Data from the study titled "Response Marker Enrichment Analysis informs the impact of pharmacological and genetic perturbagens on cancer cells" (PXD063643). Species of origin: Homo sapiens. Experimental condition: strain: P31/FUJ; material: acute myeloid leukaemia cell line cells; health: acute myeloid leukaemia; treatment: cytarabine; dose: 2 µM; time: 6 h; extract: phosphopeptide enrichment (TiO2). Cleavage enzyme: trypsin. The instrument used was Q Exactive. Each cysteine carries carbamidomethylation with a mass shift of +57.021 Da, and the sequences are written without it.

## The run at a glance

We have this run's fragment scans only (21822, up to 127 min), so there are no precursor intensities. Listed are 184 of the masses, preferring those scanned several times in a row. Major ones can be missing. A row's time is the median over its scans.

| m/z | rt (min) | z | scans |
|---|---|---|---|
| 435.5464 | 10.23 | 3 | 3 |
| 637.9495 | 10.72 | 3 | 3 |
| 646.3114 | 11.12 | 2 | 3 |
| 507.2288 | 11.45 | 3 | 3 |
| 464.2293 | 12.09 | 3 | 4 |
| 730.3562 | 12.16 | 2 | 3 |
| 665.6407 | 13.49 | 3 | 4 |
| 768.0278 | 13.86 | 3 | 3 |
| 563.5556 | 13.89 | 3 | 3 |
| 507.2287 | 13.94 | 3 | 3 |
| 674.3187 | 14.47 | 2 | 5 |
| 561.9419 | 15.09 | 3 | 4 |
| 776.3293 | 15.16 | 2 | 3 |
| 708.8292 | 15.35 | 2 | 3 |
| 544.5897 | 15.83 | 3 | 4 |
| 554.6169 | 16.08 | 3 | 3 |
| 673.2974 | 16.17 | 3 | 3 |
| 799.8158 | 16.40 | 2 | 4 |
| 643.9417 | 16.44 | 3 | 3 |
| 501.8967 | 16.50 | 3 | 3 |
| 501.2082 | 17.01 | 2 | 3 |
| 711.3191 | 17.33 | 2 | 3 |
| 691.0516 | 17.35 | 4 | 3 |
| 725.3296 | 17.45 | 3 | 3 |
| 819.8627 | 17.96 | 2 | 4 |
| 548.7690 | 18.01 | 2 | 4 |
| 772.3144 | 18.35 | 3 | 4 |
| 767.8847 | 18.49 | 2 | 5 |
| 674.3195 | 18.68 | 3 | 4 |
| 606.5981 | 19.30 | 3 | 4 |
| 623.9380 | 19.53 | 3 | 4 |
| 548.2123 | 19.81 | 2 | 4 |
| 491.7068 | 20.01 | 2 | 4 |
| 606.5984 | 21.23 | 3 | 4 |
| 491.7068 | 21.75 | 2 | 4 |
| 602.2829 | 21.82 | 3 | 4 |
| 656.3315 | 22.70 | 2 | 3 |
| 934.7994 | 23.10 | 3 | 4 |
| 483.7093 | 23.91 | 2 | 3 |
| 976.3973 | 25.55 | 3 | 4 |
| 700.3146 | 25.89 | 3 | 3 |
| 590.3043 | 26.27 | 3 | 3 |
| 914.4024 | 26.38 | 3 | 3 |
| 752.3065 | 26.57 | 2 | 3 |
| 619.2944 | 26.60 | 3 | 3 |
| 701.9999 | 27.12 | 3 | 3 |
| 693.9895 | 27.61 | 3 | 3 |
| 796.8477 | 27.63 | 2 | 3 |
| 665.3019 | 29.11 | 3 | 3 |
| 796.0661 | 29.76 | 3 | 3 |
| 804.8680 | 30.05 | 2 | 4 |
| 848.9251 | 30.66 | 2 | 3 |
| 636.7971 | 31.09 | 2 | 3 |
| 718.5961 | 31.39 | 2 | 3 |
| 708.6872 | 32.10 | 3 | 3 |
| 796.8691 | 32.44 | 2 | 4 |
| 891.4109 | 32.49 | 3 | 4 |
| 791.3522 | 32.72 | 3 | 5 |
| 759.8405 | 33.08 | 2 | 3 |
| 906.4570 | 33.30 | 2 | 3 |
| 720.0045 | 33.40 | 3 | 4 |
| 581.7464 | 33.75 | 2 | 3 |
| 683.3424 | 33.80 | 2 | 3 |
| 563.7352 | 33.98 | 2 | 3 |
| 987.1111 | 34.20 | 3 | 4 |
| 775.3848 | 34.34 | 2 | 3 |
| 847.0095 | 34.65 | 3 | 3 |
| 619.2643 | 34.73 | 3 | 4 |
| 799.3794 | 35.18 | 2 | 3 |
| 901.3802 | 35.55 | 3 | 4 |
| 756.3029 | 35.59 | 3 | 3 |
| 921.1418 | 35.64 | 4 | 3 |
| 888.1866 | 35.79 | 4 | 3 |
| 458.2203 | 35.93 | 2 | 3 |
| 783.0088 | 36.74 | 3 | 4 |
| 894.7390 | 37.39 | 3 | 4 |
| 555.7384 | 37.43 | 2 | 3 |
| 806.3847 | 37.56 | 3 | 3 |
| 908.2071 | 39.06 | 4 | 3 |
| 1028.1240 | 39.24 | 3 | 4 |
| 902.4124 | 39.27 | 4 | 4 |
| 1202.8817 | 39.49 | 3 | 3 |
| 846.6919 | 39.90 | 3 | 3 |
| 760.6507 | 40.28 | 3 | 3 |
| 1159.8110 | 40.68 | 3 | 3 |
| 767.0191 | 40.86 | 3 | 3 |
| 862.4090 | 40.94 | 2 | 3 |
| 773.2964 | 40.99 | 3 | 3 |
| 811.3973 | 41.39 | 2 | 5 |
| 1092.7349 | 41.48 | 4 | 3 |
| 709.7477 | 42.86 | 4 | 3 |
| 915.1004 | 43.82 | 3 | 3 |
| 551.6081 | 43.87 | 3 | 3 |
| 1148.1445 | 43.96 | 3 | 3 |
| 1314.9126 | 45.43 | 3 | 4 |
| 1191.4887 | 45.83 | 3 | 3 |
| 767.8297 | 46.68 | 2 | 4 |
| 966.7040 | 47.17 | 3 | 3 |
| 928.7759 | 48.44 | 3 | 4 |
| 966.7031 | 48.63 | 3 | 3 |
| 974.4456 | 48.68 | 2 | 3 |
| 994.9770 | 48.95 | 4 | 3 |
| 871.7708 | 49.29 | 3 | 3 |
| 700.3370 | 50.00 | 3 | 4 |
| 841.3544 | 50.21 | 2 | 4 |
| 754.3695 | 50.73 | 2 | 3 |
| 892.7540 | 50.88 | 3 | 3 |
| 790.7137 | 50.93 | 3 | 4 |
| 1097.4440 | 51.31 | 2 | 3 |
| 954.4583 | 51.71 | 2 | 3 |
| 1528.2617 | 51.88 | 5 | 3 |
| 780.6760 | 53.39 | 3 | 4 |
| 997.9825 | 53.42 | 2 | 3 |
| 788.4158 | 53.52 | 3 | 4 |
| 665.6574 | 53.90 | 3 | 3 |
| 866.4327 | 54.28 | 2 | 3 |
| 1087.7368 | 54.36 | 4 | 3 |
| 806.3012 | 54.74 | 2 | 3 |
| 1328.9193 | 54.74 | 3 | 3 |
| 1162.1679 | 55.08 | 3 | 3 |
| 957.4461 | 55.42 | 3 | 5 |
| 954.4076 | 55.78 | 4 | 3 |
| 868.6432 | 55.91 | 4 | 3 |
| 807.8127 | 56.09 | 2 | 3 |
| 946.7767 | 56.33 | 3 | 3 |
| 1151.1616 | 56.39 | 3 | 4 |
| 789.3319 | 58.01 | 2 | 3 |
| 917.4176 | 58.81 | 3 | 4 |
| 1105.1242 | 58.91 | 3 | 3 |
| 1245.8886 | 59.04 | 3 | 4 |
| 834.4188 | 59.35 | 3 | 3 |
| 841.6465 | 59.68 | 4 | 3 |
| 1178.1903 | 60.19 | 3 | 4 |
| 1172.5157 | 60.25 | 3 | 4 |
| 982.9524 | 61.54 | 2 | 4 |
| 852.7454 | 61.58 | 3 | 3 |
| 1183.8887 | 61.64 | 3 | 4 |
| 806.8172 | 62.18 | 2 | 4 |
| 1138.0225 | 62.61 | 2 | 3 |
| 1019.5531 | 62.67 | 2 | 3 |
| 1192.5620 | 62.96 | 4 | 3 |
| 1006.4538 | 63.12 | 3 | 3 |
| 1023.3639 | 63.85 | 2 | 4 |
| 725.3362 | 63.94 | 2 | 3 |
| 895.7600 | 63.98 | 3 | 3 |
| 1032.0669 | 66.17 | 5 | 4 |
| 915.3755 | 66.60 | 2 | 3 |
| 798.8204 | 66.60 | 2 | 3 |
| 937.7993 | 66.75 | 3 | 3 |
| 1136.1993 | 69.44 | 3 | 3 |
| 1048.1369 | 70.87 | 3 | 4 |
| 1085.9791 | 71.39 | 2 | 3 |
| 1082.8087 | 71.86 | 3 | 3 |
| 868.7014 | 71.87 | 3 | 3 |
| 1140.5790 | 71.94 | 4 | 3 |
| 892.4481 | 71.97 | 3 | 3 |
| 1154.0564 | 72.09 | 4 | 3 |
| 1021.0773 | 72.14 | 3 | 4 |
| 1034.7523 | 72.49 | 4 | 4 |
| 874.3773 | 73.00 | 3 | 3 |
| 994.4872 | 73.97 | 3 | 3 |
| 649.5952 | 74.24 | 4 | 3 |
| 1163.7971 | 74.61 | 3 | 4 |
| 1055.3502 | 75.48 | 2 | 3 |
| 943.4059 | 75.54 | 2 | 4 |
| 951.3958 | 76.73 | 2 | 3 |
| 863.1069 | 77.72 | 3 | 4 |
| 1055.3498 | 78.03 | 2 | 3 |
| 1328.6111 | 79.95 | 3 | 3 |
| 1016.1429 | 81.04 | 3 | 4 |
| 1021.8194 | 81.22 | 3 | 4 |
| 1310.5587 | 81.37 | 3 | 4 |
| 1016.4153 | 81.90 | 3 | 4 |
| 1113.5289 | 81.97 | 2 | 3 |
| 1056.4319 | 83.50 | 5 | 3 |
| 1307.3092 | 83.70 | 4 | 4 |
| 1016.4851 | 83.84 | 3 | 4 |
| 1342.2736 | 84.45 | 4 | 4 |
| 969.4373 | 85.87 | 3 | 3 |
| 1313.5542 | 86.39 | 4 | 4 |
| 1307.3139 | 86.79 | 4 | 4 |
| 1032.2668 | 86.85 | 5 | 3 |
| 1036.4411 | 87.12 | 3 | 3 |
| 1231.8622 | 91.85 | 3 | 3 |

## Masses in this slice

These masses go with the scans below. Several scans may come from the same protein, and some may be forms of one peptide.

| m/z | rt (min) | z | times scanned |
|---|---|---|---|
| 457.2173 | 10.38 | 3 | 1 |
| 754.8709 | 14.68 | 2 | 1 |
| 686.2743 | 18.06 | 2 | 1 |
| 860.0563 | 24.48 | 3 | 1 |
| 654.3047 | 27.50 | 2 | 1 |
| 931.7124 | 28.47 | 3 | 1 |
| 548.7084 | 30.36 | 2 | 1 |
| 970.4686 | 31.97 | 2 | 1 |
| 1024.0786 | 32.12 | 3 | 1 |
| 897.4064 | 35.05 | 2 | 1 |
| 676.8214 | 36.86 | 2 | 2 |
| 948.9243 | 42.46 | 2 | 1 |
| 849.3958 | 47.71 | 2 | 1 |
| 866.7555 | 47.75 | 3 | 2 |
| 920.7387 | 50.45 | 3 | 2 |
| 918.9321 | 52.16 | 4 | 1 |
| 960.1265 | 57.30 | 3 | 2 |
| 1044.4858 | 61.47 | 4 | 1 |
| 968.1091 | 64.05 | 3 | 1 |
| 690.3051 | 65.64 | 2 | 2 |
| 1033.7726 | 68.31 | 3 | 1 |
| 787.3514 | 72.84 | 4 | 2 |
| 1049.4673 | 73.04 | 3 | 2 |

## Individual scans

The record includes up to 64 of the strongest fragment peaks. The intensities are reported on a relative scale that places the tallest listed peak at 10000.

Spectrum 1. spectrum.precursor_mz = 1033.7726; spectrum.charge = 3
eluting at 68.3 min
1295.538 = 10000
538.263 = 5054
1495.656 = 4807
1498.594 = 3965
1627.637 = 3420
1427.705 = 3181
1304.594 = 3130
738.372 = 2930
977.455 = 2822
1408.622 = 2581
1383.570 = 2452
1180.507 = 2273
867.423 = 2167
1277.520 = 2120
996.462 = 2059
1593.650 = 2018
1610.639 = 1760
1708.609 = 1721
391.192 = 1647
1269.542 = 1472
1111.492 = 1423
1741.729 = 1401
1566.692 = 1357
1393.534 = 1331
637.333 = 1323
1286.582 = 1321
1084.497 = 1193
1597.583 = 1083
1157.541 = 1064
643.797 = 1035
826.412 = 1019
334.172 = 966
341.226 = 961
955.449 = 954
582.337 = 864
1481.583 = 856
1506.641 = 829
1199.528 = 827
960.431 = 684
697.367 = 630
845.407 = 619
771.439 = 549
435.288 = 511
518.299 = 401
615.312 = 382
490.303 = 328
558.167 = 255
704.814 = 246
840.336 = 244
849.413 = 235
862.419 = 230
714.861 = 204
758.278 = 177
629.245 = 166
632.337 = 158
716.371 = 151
Ions assigned: y3+ +ESR 391.192, y4+ +F 538.263, y5+ +V 637.333, y6+ +T 738.372, y7+ +E 867.423, y8+ +E 996.462, y9+ +D 1111.492, y11+ +DS[+79.9663] 1393.534, y13+ +SL 1593.650, y24++ 1383.570, b3+ +YGL 334.172, b5+ +LA 518.299, b6+ +N 632.337, b8+ +TE 862.419, b9+ +D 977.455, b12+ +PTE 1304.594, y7-H2O+ 849.413, y10-H3PO4+ 1180.507, y11-H3PO4+ 1295.538, y12-H3PO4+ 1408.622, y12-H3PO4++ 704.814, y13-H3PO4+ 1495.656, y14-H3PO4+ 1566.692, b6-NH3+ 615.312, b7-NH3+ 716.371, b8-NH3+ 845.407, b9-NH3+ 960.431, b11-H2O+ 1157.541, b12-H2O+ 1286.582, a5+ 490.303
Call: YGLLANTEDPTEMASLDS[+79.9663]DEETVFESR
Assignment confidence: very high, 99%
Next best: none

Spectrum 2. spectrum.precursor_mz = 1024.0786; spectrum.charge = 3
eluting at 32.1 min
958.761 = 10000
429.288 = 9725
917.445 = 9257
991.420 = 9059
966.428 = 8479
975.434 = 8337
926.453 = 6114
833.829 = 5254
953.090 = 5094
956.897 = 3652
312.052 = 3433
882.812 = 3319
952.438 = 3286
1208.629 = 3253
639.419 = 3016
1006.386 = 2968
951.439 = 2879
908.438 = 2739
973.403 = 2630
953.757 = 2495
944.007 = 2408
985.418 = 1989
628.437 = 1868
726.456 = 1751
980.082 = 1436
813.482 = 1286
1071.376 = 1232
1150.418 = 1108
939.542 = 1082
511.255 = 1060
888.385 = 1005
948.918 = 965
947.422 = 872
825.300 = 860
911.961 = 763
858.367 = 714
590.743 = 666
Ions assigned: y4+ 429.288, y6+ +PL 639.419, y7+ +S 726.456, y8+ +S 813.482, y11+ +YTM 1208.629, b7+ 825.300, b9+ +MD 1071.376, y17-H3PO4++ 951.439, b5-H2O+ 511.255, b8-H3PO4+ 858.367, b9-H3PO4+ 973.403, b15-H3PO4++ 882.812, precursor-H3PO4+++ 991.420
Call: GRLDSS[+79.9663]EMDHS[+79.9663]ENEDYTMSSPLPGKK
Assignment confidence: low, 45%
Next best: GRLDS[+79.9663]SEMDHS[+79.9663]ENEDYTMSSPLPGKK [low, 45%]

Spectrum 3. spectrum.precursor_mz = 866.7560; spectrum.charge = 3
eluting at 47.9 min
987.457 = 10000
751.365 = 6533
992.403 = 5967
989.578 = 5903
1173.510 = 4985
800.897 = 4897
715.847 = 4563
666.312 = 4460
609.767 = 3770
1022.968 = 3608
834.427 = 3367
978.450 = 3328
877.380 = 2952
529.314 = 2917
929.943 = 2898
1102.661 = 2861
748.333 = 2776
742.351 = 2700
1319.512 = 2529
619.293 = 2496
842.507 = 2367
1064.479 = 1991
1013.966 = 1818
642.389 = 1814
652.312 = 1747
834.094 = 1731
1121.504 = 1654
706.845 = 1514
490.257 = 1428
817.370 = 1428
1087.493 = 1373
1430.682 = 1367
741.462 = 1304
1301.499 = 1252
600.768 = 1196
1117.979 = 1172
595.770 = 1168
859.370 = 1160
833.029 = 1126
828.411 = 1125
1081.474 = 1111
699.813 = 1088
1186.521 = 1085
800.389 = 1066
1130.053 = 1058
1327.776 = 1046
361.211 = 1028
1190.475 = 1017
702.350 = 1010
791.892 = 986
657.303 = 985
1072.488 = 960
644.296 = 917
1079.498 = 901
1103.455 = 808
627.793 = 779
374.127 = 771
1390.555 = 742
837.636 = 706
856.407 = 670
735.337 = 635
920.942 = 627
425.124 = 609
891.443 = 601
Ions assigned: y4+ 529.314, y5+ +L 642.389, y6+ +V 741.462, y7+ +T 842.507, y8+ +F 989.578, y9+ +L 1102.661, y11+ +PQ 1327.776, y15++ 891.443, b6+ 702.350, b7+ +D 817.370, y20-H3PO4++ 1130.053, b11-H3PO4+ 1173.510, b13-H3PO4++ 699.813, b17-H3PO4++ 929.943, precursor-H3PO4+++ 834.094, precursor-H3PO4+++ M+1 834.427
Call: KIEEAMDGSET[+79.9663]PQLFTVLPEKR
Assignment confidence: moderate, 70%
Next best: KIEEAMDGS[+79.9663]ETPQLFTVLPEKR [very low, 20%]

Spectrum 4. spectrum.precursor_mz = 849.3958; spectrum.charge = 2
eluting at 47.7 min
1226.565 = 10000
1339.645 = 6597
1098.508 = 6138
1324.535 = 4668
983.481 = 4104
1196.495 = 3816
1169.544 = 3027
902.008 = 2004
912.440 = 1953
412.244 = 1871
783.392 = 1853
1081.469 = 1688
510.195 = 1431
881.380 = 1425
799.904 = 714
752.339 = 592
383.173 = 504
Ions assigned: y6+ 752.339, y7+ +E 881.380, y9+ +AE 1081.469, y10+ +D 1196.495, y12+ +GA 1324.535, y7-H3PO4+ 783.392, y8-H3PO4+ 912.440, y9-H3PO4+ 983.481, y10-H3PO4+ 1098.508, y11-H3PO4+ 1169.544, y12-H3PO4+ 1226.565, y13-H3PO4+ 1339.645
Call: IFLGADAEEEIGT[+79.9663]PR
Assignment confidence: very high, 99%
Next best: none

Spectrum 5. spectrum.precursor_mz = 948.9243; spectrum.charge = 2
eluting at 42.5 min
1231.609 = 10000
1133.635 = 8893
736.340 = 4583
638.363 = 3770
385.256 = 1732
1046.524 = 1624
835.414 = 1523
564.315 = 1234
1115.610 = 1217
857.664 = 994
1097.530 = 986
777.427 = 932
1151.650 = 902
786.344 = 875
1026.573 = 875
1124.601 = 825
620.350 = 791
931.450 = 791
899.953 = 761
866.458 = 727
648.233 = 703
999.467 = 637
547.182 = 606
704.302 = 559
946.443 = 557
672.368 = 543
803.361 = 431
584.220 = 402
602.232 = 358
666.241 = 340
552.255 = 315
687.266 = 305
Ions assigned: y3+ +PLR 385.256, y4+ +S[+79.9663] 552.255, y6+ +PS 736.340, y7+ +V 835.414, y11+ 1231.609, b7+ 666.241, y6-H3PO4+ 638.363, y8-H2O+ 946.443, y11-H3PO4+ 1133.635, b6-H2O+ 547.182, b7-H2O+ 648.233
Call: SM[+15.9949]GTGDTPGLEVPSS[+79.9663]PLR
Assignment confidence: moderate, 80%
Next best: SM[+15.9949]GTGDTPGLEVPS[+79.9663]SPLR [very low, 5%]

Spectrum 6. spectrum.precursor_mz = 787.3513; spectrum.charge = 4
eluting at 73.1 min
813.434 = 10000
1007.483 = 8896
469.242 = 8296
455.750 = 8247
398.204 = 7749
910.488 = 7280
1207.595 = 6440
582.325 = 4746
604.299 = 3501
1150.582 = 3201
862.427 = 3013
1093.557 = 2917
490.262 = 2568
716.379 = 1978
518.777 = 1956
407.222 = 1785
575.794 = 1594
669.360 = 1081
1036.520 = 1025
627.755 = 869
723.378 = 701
Ions assigned: y7+ 716.379, y8+ +P 813.434, y8++ 407.222, y9+ +P 910.488, y9++ 455.750, b5+ 398.204, b6+ +A 469.242, b7+ +L 582.325, b8+ +S 669.360, y10-H3PO4++ 490.262, y11-H3PO4+ 1036.520, y11-H3PO4++ 518.777, y12-H3PO4+ 1093.557, y13-H3PO4+ 1150.582, y13-H3PO4++ 575.794, y14-H3PO4+ 1207.595, y14-H3PO4++ 604.299, y26-H3PO4++ 1007.483
Call: [+42.0106]-AAAAAALSGAGT[+79.9663]PPAGGGAGGGGAGGGGS[+79.9663]PPGGWAVAR
Assignment confidence: high, 90%
Next best: none

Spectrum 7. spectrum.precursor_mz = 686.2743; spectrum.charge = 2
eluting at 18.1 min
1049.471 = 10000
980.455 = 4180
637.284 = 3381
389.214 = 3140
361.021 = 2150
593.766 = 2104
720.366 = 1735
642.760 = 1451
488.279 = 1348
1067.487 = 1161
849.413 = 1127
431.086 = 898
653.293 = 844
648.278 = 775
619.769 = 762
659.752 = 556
Ions assigned: y4+ 389.214, y5+ +V 488.279, y7+ +TM 720.366, y8+ +E 849.413, y9+ +M 980.455, y11++ +HS[+79.9663] 642.760, y10-H3PO4+ 1049.471, y11-H3PO4++ 593.766, precursor-H3PO4++ 637.284
Call: SHS[+79.9663]METMVGGQK
Assignment confidence: low, 55%
Next best: S[+79.9663]HSMETMVGGQK [low, 45%]

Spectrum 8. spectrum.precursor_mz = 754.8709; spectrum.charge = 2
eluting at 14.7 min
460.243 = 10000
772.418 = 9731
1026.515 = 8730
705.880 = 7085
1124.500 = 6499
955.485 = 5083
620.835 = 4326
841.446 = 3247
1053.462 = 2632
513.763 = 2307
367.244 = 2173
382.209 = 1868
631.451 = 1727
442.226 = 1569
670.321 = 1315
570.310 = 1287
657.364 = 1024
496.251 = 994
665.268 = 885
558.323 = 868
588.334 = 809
Ions assigned: y4+ 460.243, y5+ +K 588.334, y7+ +PS 772.418, y9+ +NS[+79.9663] 1053.462, y10+ +A 1124.500, y4-H2O+ 442.226, y6-H2O+ 657.364, y8-H3PO4+ 841.446, y9-H3PO4+ 955.485, y10-H3PO4+ 1026.515, y10-H3PO4++ 513.763, y11-H3PO4++ 570.310, y12-H3PO4++ 620.835, precursor-H3PO4++ 705.880
Call: AVTIANS[+79.9663]PSKPSEK
Assignment confidence: very high, 98%
Next best: none

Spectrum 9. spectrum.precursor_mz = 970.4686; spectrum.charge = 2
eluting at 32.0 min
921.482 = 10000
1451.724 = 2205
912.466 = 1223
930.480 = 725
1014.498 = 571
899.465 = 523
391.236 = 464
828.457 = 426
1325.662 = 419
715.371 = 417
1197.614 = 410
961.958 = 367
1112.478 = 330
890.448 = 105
Ions assigned: y3+ +PFK 391.236, y10+ 1112.478, b6+ 715.371, b7+ +L 828.457, b11+ 1197.614, b12+ +Q 1325.662, y10-H3PO4+ 1014.498, b14-H3PO4+ 1451.724, precursor-H3PO4++ 921.482, precursor-NH3++ 961.958
Call: TTEINRLPSANQGS[+79.9663]PFK
Assignment confidence: high, 90%
Next best: none

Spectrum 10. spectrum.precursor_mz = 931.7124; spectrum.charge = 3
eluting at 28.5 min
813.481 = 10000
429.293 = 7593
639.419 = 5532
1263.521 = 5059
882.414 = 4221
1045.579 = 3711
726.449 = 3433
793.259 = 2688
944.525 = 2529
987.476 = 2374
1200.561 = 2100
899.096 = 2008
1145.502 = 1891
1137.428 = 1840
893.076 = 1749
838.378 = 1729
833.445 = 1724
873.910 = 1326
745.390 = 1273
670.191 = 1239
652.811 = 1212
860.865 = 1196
Ions assigned: y6+ 639.419, y7+ +S 726.449, y8+ +S 813.481, y9+ +M 944.525, y10+ +T 1045.579, b13++ 793.259
Call: LDSSEM[+15.9949]DHS[+79.9663]ENEDYTMSSPLPGKK
Assignment confidence: very low, 30%
Next best: LDSS[+79.9663]EM[+15.9949]DHSENEDYTMSSPLPGKK [very low, 30%]; LDS[+79.9663]SEM[+15.9949]DHSENEDYTMSSPLPGKK [very low, 30%]

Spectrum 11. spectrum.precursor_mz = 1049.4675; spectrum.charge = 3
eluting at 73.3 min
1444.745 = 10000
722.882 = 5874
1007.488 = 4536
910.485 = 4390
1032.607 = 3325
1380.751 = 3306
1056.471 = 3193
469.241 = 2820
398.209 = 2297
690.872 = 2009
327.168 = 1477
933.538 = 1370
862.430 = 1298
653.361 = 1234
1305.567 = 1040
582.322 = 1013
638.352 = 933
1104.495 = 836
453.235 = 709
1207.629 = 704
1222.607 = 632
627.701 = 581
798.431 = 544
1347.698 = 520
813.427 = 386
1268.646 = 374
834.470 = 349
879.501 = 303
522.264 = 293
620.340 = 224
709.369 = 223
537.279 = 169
Ions assigned: y8+ 813.427, y9+ +P 910.485, y14+ 1305.567, y26++ 1056.471, b4+ 327.168, b5+ +A 398.209, b6+ +A 469.241, b7+ +L 582.322, y26-H3PO4++ 1007.488
Call: [+42.0106]-AAAAAALSGAGT[+79.9663]PPAGGGAGGGGAGGGGS[+79.9663]PPGGWAVAR
Assignment confidence: low, 40%
Next best: [+42.0106]-AAAAAALS[+79.9663]GAGTPPAGGGAGGGGAGGGGS[+79.9663]PPGGWAVAR [very low, 15%]; anything else [low, 45%]

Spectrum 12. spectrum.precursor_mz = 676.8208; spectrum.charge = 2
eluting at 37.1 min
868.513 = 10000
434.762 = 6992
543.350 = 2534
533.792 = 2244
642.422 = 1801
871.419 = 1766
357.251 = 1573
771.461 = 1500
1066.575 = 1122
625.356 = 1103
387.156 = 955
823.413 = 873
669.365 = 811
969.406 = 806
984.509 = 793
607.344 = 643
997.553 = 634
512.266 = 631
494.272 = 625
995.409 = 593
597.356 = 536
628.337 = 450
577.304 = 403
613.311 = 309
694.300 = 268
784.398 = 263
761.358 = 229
Ions assigned: y3+ +LPK 357.251, y5+ +SV 543.350, y6+ +V 642.422, y7+ +E 771.461, y8+ +P 868.513, y8++ 434.762, y9+ +E 997.553, y10-H3PO4+ 1066.575, y10-H3PO4++ 533.792, y11-H3PO4++ 577.304, b4-H3PO4+ 387.156, internal PEVSVL 625.356
Call: TSS[+79.9663]EPEVSVLPK
Assignment confidence: high, 90%
Next best: none

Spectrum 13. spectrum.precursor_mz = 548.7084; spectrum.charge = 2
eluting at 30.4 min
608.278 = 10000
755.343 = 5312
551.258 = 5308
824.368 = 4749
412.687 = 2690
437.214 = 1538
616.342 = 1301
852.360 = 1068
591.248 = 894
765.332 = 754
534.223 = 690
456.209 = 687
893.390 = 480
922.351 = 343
Ions assigned: y3+ +FDR 437.214, y4+ +N 551.258, y5+ +G 608.278, y6+ +F 755.343, y7+ +S[+79.9663] 922.351, y5-NH3+ 591.248, y7-H3PO4+ 824.368, y7-H3PO4++ 412.687
Call: SSS[+79.9663]FGNFDR
Assignment confidence: very high, 98%
Next best: none

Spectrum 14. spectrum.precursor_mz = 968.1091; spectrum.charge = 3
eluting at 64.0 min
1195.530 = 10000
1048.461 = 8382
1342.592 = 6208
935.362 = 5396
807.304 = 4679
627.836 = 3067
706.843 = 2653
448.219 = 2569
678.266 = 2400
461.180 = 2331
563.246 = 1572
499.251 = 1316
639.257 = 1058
Ions assigned: y4+ 448.219, y5+ +D 563.246, y6+ +D 678.266, y7+ +E 807.304, y8+ +Q 935.362, y9+ +L 1048.461, y10+ +F 1195.530, y11+ +F 1342.592, internal PS[+79.9663]PV 461.180, internal PSSVQ 499.251
Call: ALTQPS[+79.9663]PVSTPSSVQFFLQEDDSADR
Assignment confidence: very low, 35%
Next best: ALTQPSPVST[+79.9663]PSSVQFFLQEDDSADR [very low, 20%]; ALTQPSPVS[+79.9663]TPSSVQFFLQEDDSADR [very low, 10%]; ALTQPSPVSTPSS[+79.9663]VQFFLQEDDSADR [very low, 10%]; anything else [very low, 25%]

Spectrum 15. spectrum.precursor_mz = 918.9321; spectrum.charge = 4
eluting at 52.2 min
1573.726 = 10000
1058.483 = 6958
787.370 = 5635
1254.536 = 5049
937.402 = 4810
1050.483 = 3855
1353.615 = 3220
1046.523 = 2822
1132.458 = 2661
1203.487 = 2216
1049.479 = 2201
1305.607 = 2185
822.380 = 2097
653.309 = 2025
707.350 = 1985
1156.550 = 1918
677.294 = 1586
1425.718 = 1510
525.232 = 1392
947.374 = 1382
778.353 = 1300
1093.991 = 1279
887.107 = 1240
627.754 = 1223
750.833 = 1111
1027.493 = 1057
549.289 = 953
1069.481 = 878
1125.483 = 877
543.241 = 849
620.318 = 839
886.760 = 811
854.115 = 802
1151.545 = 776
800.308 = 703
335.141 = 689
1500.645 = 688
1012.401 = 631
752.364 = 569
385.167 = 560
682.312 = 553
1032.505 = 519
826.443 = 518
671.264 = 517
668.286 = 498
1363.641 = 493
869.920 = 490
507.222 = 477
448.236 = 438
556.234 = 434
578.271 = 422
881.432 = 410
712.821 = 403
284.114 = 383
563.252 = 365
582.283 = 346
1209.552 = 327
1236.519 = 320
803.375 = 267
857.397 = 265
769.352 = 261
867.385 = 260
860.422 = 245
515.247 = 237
Ions assigned: none made
Call: none found

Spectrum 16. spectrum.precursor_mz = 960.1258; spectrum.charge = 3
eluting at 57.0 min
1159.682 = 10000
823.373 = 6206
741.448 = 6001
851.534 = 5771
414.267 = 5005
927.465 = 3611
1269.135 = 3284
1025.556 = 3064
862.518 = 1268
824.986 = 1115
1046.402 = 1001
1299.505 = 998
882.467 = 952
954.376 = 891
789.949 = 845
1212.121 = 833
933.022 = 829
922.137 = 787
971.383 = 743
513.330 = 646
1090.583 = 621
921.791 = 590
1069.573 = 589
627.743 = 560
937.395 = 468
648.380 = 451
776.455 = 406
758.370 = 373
Ions assigned: y8+ 862.518, y11+ +PTV 1159.682, y14++ +PPK 741.448, b8+ 1046.402, y15-NH3++ 776.455, y16-NH3++ 824.986, y19-H3PO4++ 1025.556, y23-H3PO4++ 1269.135, b11-H3PO4+ 1299.505, precursor-H3PO4+++ 927.465
Call: DKDDQEWES[+79.9663]PSPPKPTVFISGVIAR
Assignment confidence: low, 45%
Next best: DKDDQEWESPS[+79.9663]PPKPTVFISGVIAR [low, 45%]

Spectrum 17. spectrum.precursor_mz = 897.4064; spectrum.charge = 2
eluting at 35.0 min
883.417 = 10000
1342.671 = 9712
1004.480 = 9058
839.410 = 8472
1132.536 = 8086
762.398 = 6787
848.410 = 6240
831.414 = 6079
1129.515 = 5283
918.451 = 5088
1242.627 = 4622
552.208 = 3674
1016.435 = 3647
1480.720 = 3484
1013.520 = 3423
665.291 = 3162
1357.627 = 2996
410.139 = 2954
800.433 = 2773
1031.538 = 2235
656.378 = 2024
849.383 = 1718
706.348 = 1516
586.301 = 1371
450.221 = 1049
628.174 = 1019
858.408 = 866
Ions assigned: y4+ 450.221, y7+ +PSK 762.398, y9+ +SS[+79.9663] 1016.435, y10+ +I 1129.515, y12+ +DI 1357.627, b5+ 552.208, b6+ +I 665.291, y8-H3PO4+ 831.414, y9-H3PO4+ 918.451, y10-H3PO4+ 1031.538, precursor-H3PO4++ 848.410, internal MYD 410.139
Call: AAMYDIISS[+79.9663]PSKDSTK
Assignment confidence: high, 90%
Next best: none

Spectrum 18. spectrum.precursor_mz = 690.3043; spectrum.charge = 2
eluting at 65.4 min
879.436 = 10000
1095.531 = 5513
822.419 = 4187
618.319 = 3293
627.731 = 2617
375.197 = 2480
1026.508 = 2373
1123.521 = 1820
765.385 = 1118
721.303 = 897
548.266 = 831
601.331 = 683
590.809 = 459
Ions assigned: y5+ 618.319, y6+ +F 765.385, y7+ +G 822.419, y8+ +G 879.436, y9+ +F 1026.508, y10-H3PO4+ 1095.531, y10-H3PO4++ 548.266
Call: SVS[+79.9663]FGGFGWIDK
Assignment confidence: very high, 98%
Next best: none

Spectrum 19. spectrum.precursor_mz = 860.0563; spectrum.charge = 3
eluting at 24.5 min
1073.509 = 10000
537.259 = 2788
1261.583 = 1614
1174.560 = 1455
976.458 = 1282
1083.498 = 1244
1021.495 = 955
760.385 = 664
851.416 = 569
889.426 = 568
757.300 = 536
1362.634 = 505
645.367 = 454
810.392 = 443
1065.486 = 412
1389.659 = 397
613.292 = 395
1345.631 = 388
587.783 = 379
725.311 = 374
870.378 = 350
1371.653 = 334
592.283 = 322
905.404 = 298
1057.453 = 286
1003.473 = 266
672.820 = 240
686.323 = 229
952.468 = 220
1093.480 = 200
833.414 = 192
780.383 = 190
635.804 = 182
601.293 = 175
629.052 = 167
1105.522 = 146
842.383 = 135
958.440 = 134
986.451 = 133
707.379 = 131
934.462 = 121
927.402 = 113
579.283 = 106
Ions assigned: y7+ 760.385, y8+ +E 889.426, y9+ +S 976.458, y10+ +P 1073.509, y10++ 537.259, y11+ +T 1174.560, y11++ 587.783, y12+ +S 1261.583, y13+ +T 1362.634, b7+ 707.379, b9+ +GS 851.416, b10+ +T 952.468, y9-H2O+ 958.440, y13-H2O++ 672.820, y18-H2O++ 927.402, b9-H2O+ 833.414, b10-H2O+ 934.462, b11-H3PO4+ 1021.495
Call: APKPPTDGSTS[+79.9663]PTSTPSEDQEALGK
Assignment confidence: high, 95%
Next best: none

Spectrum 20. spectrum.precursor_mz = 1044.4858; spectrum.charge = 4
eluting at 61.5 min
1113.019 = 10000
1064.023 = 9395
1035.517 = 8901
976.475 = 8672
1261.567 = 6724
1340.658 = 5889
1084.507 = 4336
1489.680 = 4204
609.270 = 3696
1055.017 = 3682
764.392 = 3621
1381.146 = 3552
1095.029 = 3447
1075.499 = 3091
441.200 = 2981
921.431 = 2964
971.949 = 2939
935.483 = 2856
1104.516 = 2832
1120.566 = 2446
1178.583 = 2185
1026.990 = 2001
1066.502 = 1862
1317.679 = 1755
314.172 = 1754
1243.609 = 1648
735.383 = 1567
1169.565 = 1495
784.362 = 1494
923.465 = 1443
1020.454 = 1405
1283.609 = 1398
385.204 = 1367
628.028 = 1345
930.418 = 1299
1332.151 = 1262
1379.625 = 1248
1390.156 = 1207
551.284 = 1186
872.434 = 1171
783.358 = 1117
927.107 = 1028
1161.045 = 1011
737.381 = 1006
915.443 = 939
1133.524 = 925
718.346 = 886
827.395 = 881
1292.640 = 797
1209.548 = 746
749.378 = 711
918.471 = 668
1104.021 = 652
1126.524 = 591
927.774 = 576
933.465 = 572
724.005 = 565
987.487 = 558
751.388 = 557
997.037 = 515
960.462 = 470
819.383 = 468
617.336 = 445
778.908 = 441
Ions assigned: y5+ 617.336, y6+ +F 764.392, y8+ +PD 976.475, y14++ 827.395, y16++ +ST 921.431, y17++ +T 971.949, y19++ +PQ 1084.507, y20++ +G 1113.019, y21++ +L 1169.565, b3+ +LAE 314.172, b4+ +A 385.204, b8+ 737.381, b10+ +PT 935.483, y16-H3PO4++ 872.434, y18-H2O++ 1026.990, y19-H3PO4++ 1035.517, y19-H2O++ 1075.499, y20-H3PO4++ 1064.023, y20-H2O++ 1104.021, y20-NH3++ 1104.516, y21-H3PO4++ 1120.566, y21-NH3++ 1161.045, y25-H3PO4++ 1340.658, y25-NH3++ 1381.146, b6-H2O+ 551.284, b14-H2O+ 1379.625, internal PVED 441.200
Call: LAEAPSPAPTPSPT[+79.9663]PVEDLGPQTSTSPGRLS[+79.9663]PDFAEELR
Assignment confidence: very low, 30%
Next best: LAEAPSPAPTPS[+79.9663]PTPVEDLGPQTSTSPGRLS[+79.9663]PDFAEELR [very low, 25%]; LAEAPSPAPTPSPT[+79.9663]PVEDLGPQTSTS[+79.9663]PGRLSPDFAEELR [very low, 15%]; LAEAPSPAPTPS[+79.9663]PTPVEDLGPQTSTS[+79.9663]PGRLSPDFAEELR [very low, 10%]; anything else [very low, 20%]

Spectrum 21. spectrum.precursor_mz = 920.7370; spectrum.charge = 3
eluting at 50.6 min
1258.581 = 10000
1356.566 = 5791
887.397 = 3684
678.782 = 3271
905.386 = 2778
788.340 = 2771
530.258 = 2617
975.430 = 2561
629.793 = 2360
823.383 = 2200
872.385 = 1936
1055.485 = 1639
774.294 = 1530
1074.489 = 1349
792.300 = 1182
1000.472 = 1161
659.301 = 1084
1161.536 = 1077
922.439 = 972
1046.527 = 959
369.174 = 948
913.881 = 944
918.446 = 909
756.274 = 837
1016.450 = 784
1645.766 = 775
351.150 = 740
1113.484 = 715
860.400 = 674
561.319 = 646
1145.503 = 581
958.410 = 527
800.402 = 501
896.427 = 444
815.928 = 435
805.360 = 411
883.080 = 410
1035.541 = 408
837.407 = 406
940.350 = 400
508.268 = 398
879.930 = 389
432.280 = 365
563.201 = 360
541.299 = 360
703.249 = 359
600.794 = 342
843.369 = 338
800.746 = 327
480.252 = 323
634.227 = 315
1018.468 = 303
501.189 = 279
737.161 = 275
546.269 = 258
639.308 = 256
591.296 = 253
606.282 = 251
Ions assigned: y4+ 432.280, y5+ +E 561.319, y12+ 1356.566, y12++ 678.782, b6+ 563.201, b7+ +A 634.227, b9+ +SA 792.300, b10+ +I 905.386, b11+ +I 1018.468, y8-H3PO4+ 860.400, y8-H2O+ 940.350, y9-H3PO4+ 975.430, y10-H3PO4+ 1074.489, y11-H3PO4+ 1161.536, y12-H3PO4+ 1258.581, y12-H3PO4++ 629.793, y20-NH3++ 1055.485, b8-H2O+ 703.249, b9-H2O+ 774.294, b11-H2O+ 1000.472
Call: DSGSDTASAIIPSTTPSVDS[+79.9663]DDESVVK
Assignment confidence: high, 90%
Next best: none

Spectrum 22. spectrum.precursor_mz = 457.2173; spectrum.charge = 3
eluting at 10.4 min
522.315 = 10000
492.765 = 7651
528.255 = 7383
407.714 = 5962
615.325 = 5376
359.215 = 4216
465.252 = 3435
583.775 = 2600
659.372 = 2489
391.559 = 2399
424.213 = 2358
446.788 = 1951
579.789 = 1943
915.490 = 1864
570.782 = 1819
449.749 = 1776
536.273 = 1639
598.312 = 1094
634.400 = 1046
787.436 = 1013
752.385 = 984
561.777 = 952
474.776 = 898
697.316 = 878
Ions assigned: y4+ 522.315, y5+ +H 659.372, y6+ +Q 787.436, y7+ +Q 915.490, y8-H3PO4++ 492.765, y9-H3PO4++ 536.273, y10-H3PO4++ 579.789, b8-H3PO4++ 424.213
Call: ISSS[+79.9663]QQHPHLR
Assignment confidence: moderate, 80%
Next best: ISS[+79.9663]SQQHPHLR [very low, 15%]

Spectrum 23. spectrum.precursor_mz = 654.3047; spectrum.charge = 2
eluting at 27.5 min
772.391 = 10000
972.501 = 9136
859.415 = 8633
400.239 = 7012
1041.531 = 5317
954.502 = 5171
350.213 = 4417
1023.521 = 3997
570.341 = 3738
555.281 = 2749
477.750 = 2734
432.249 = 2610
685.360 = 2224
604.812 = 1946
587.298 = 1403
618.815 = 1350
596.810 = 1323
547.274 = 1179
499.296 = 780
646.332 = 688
Ions assigned: y4+ 499.296, y6+ +DA 685.360, y7+ +S 772.391, y9+ +SL 972.501, y9-H2O+ 954.502, y9-H2O++ 477.750, y10-H3PO4+ 1041.531
Call: APS[+79.9663]SLSDAVPQR
Assignment confidence: low, 60%
Next best: APSS[+79.9663]LSDAVPQR [very low, 35%]

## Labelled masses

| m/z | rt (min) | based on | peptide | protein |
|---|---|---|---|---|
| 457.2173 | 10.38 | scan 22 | ISSS[+79.9663]QQHPHLR (site uncertain) | NF1 |
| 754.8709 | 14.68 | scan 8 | AVTIANS[+79.9663]PSKPSEK | SRFBP1 |
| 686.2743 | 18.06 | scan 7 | SHS[+79.9663]METMVGGQK (site uncertain) | RAP1GAP2 |
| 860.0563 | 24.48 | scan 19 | APKPPTDGSTS[+79.9663]PTSTPSEDQEALGK | KDM2B |
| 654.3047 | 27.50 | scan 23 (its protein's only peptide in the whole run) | APS[+79.9663]SLSDAVPQR (site uncertain) | SUGP2 (rests on one peptide) |
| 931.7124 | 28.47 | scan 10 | LDSSEM[+15.9949]DHS[+79.9663]ENEDYTMSSPLPGKK (site uncertain) | PDS5B |
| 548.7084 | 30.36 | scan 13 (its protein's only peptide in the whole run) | SSS[+79.9663]FGNFDR | SAMSN1 (rests on one peptide) |
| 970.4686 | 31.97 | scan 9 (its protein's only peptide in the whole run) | TTEINRLPSANQGS[+79.9663]PFK | ESCO2 (rests on one peptide) |
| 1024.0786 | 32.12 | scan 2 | GRLDSS[+79.9663]EMDHS[+79.9663]ENEDYTMSSPLPGKK (site uncertain) | PDS5B |
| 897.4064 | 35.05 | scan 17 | AAMYDIISS[+79.9663]PSKDSTK | NIPBL |
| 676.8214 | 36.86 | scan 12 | TSS[+79.9663]EPEVSVLPK | PRAM1 |
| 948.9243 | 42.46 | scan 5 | SM[+15.9949]GTGDTPGLEVPSS[+79.9663]PLR (site uncertain) | ZC3HC1 |
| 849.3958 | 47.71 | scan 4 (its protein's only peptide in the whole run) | IFLGADAEEEIGT[+79.9663]PR | RBL1 (rests on one peptide) |
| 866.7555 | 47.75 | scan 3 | KIEEAMDGSET[+79.9663]PQLFTVLPEKR (site uncertain) | SF3B2 |
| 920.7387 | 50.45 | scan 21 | DSGSDTASAIIPSTTPSVDS[+79.9663]DDESVVK | RAB11FIP1 |
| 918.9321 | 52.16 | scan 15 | not assigned | - |
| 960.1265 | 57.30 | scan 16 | DKDDQEWES[+79.9663]PSPPKPTVFISGVIAR (site uncertain) | DAP |
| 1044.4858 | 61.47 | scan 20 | LAEAPSPAPTPSPT[+79.9663]PVEDLGPQTSTSPGRLS[+79.9663]PDFAEELR (only a guess) | a variant or close relative of SCRIB, if the peptide is right |
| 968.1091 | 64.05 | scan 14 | ALTQPS[+79.9663]PVSTPSSVQFFLQEDDSADR (only a guess) | SLC4A2, if the peptide is right |
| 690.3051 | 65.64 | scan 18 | SVS[+79.9663]FGGFGWIDK | RAP1GAP2 |
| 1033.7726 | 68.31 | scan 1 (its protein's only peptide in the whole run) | YGLLANTEDPTEMASLDS[+79.9663]DEETVFESR | FAM174C (rests on one peptide) |
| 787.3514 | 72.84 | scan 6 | [+42.0106]-AAAAAALSGAGT[+79.9663]PPAGGGAGGGGAGGGGS[+79.9663]PPGGWAVAR | FOXK2 |
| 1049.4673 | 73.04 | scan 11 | [+42.0106]-AAAAAALSGAGT[+79.9663]PPAGGGAGGGGAGGGGS[+79.9663]PPGGWAVAR (only a guess) | FOXK2, if the peptide is right |

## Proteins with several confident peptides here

- Scans 2 and 10: 2 peptides of Sister chromatid cohesion protein PDS5 homolog B (PDS5B, Q9NTI5). These scans cover residues 1172-1197 of its 1447 residues.
- Scans 7 and 18: 2 peptides of Rap1 GTPase-activating protein 2 (RAP1GAP2, Q684P5). These scans cover residues 7-18 and 505-516 of its 730 residues.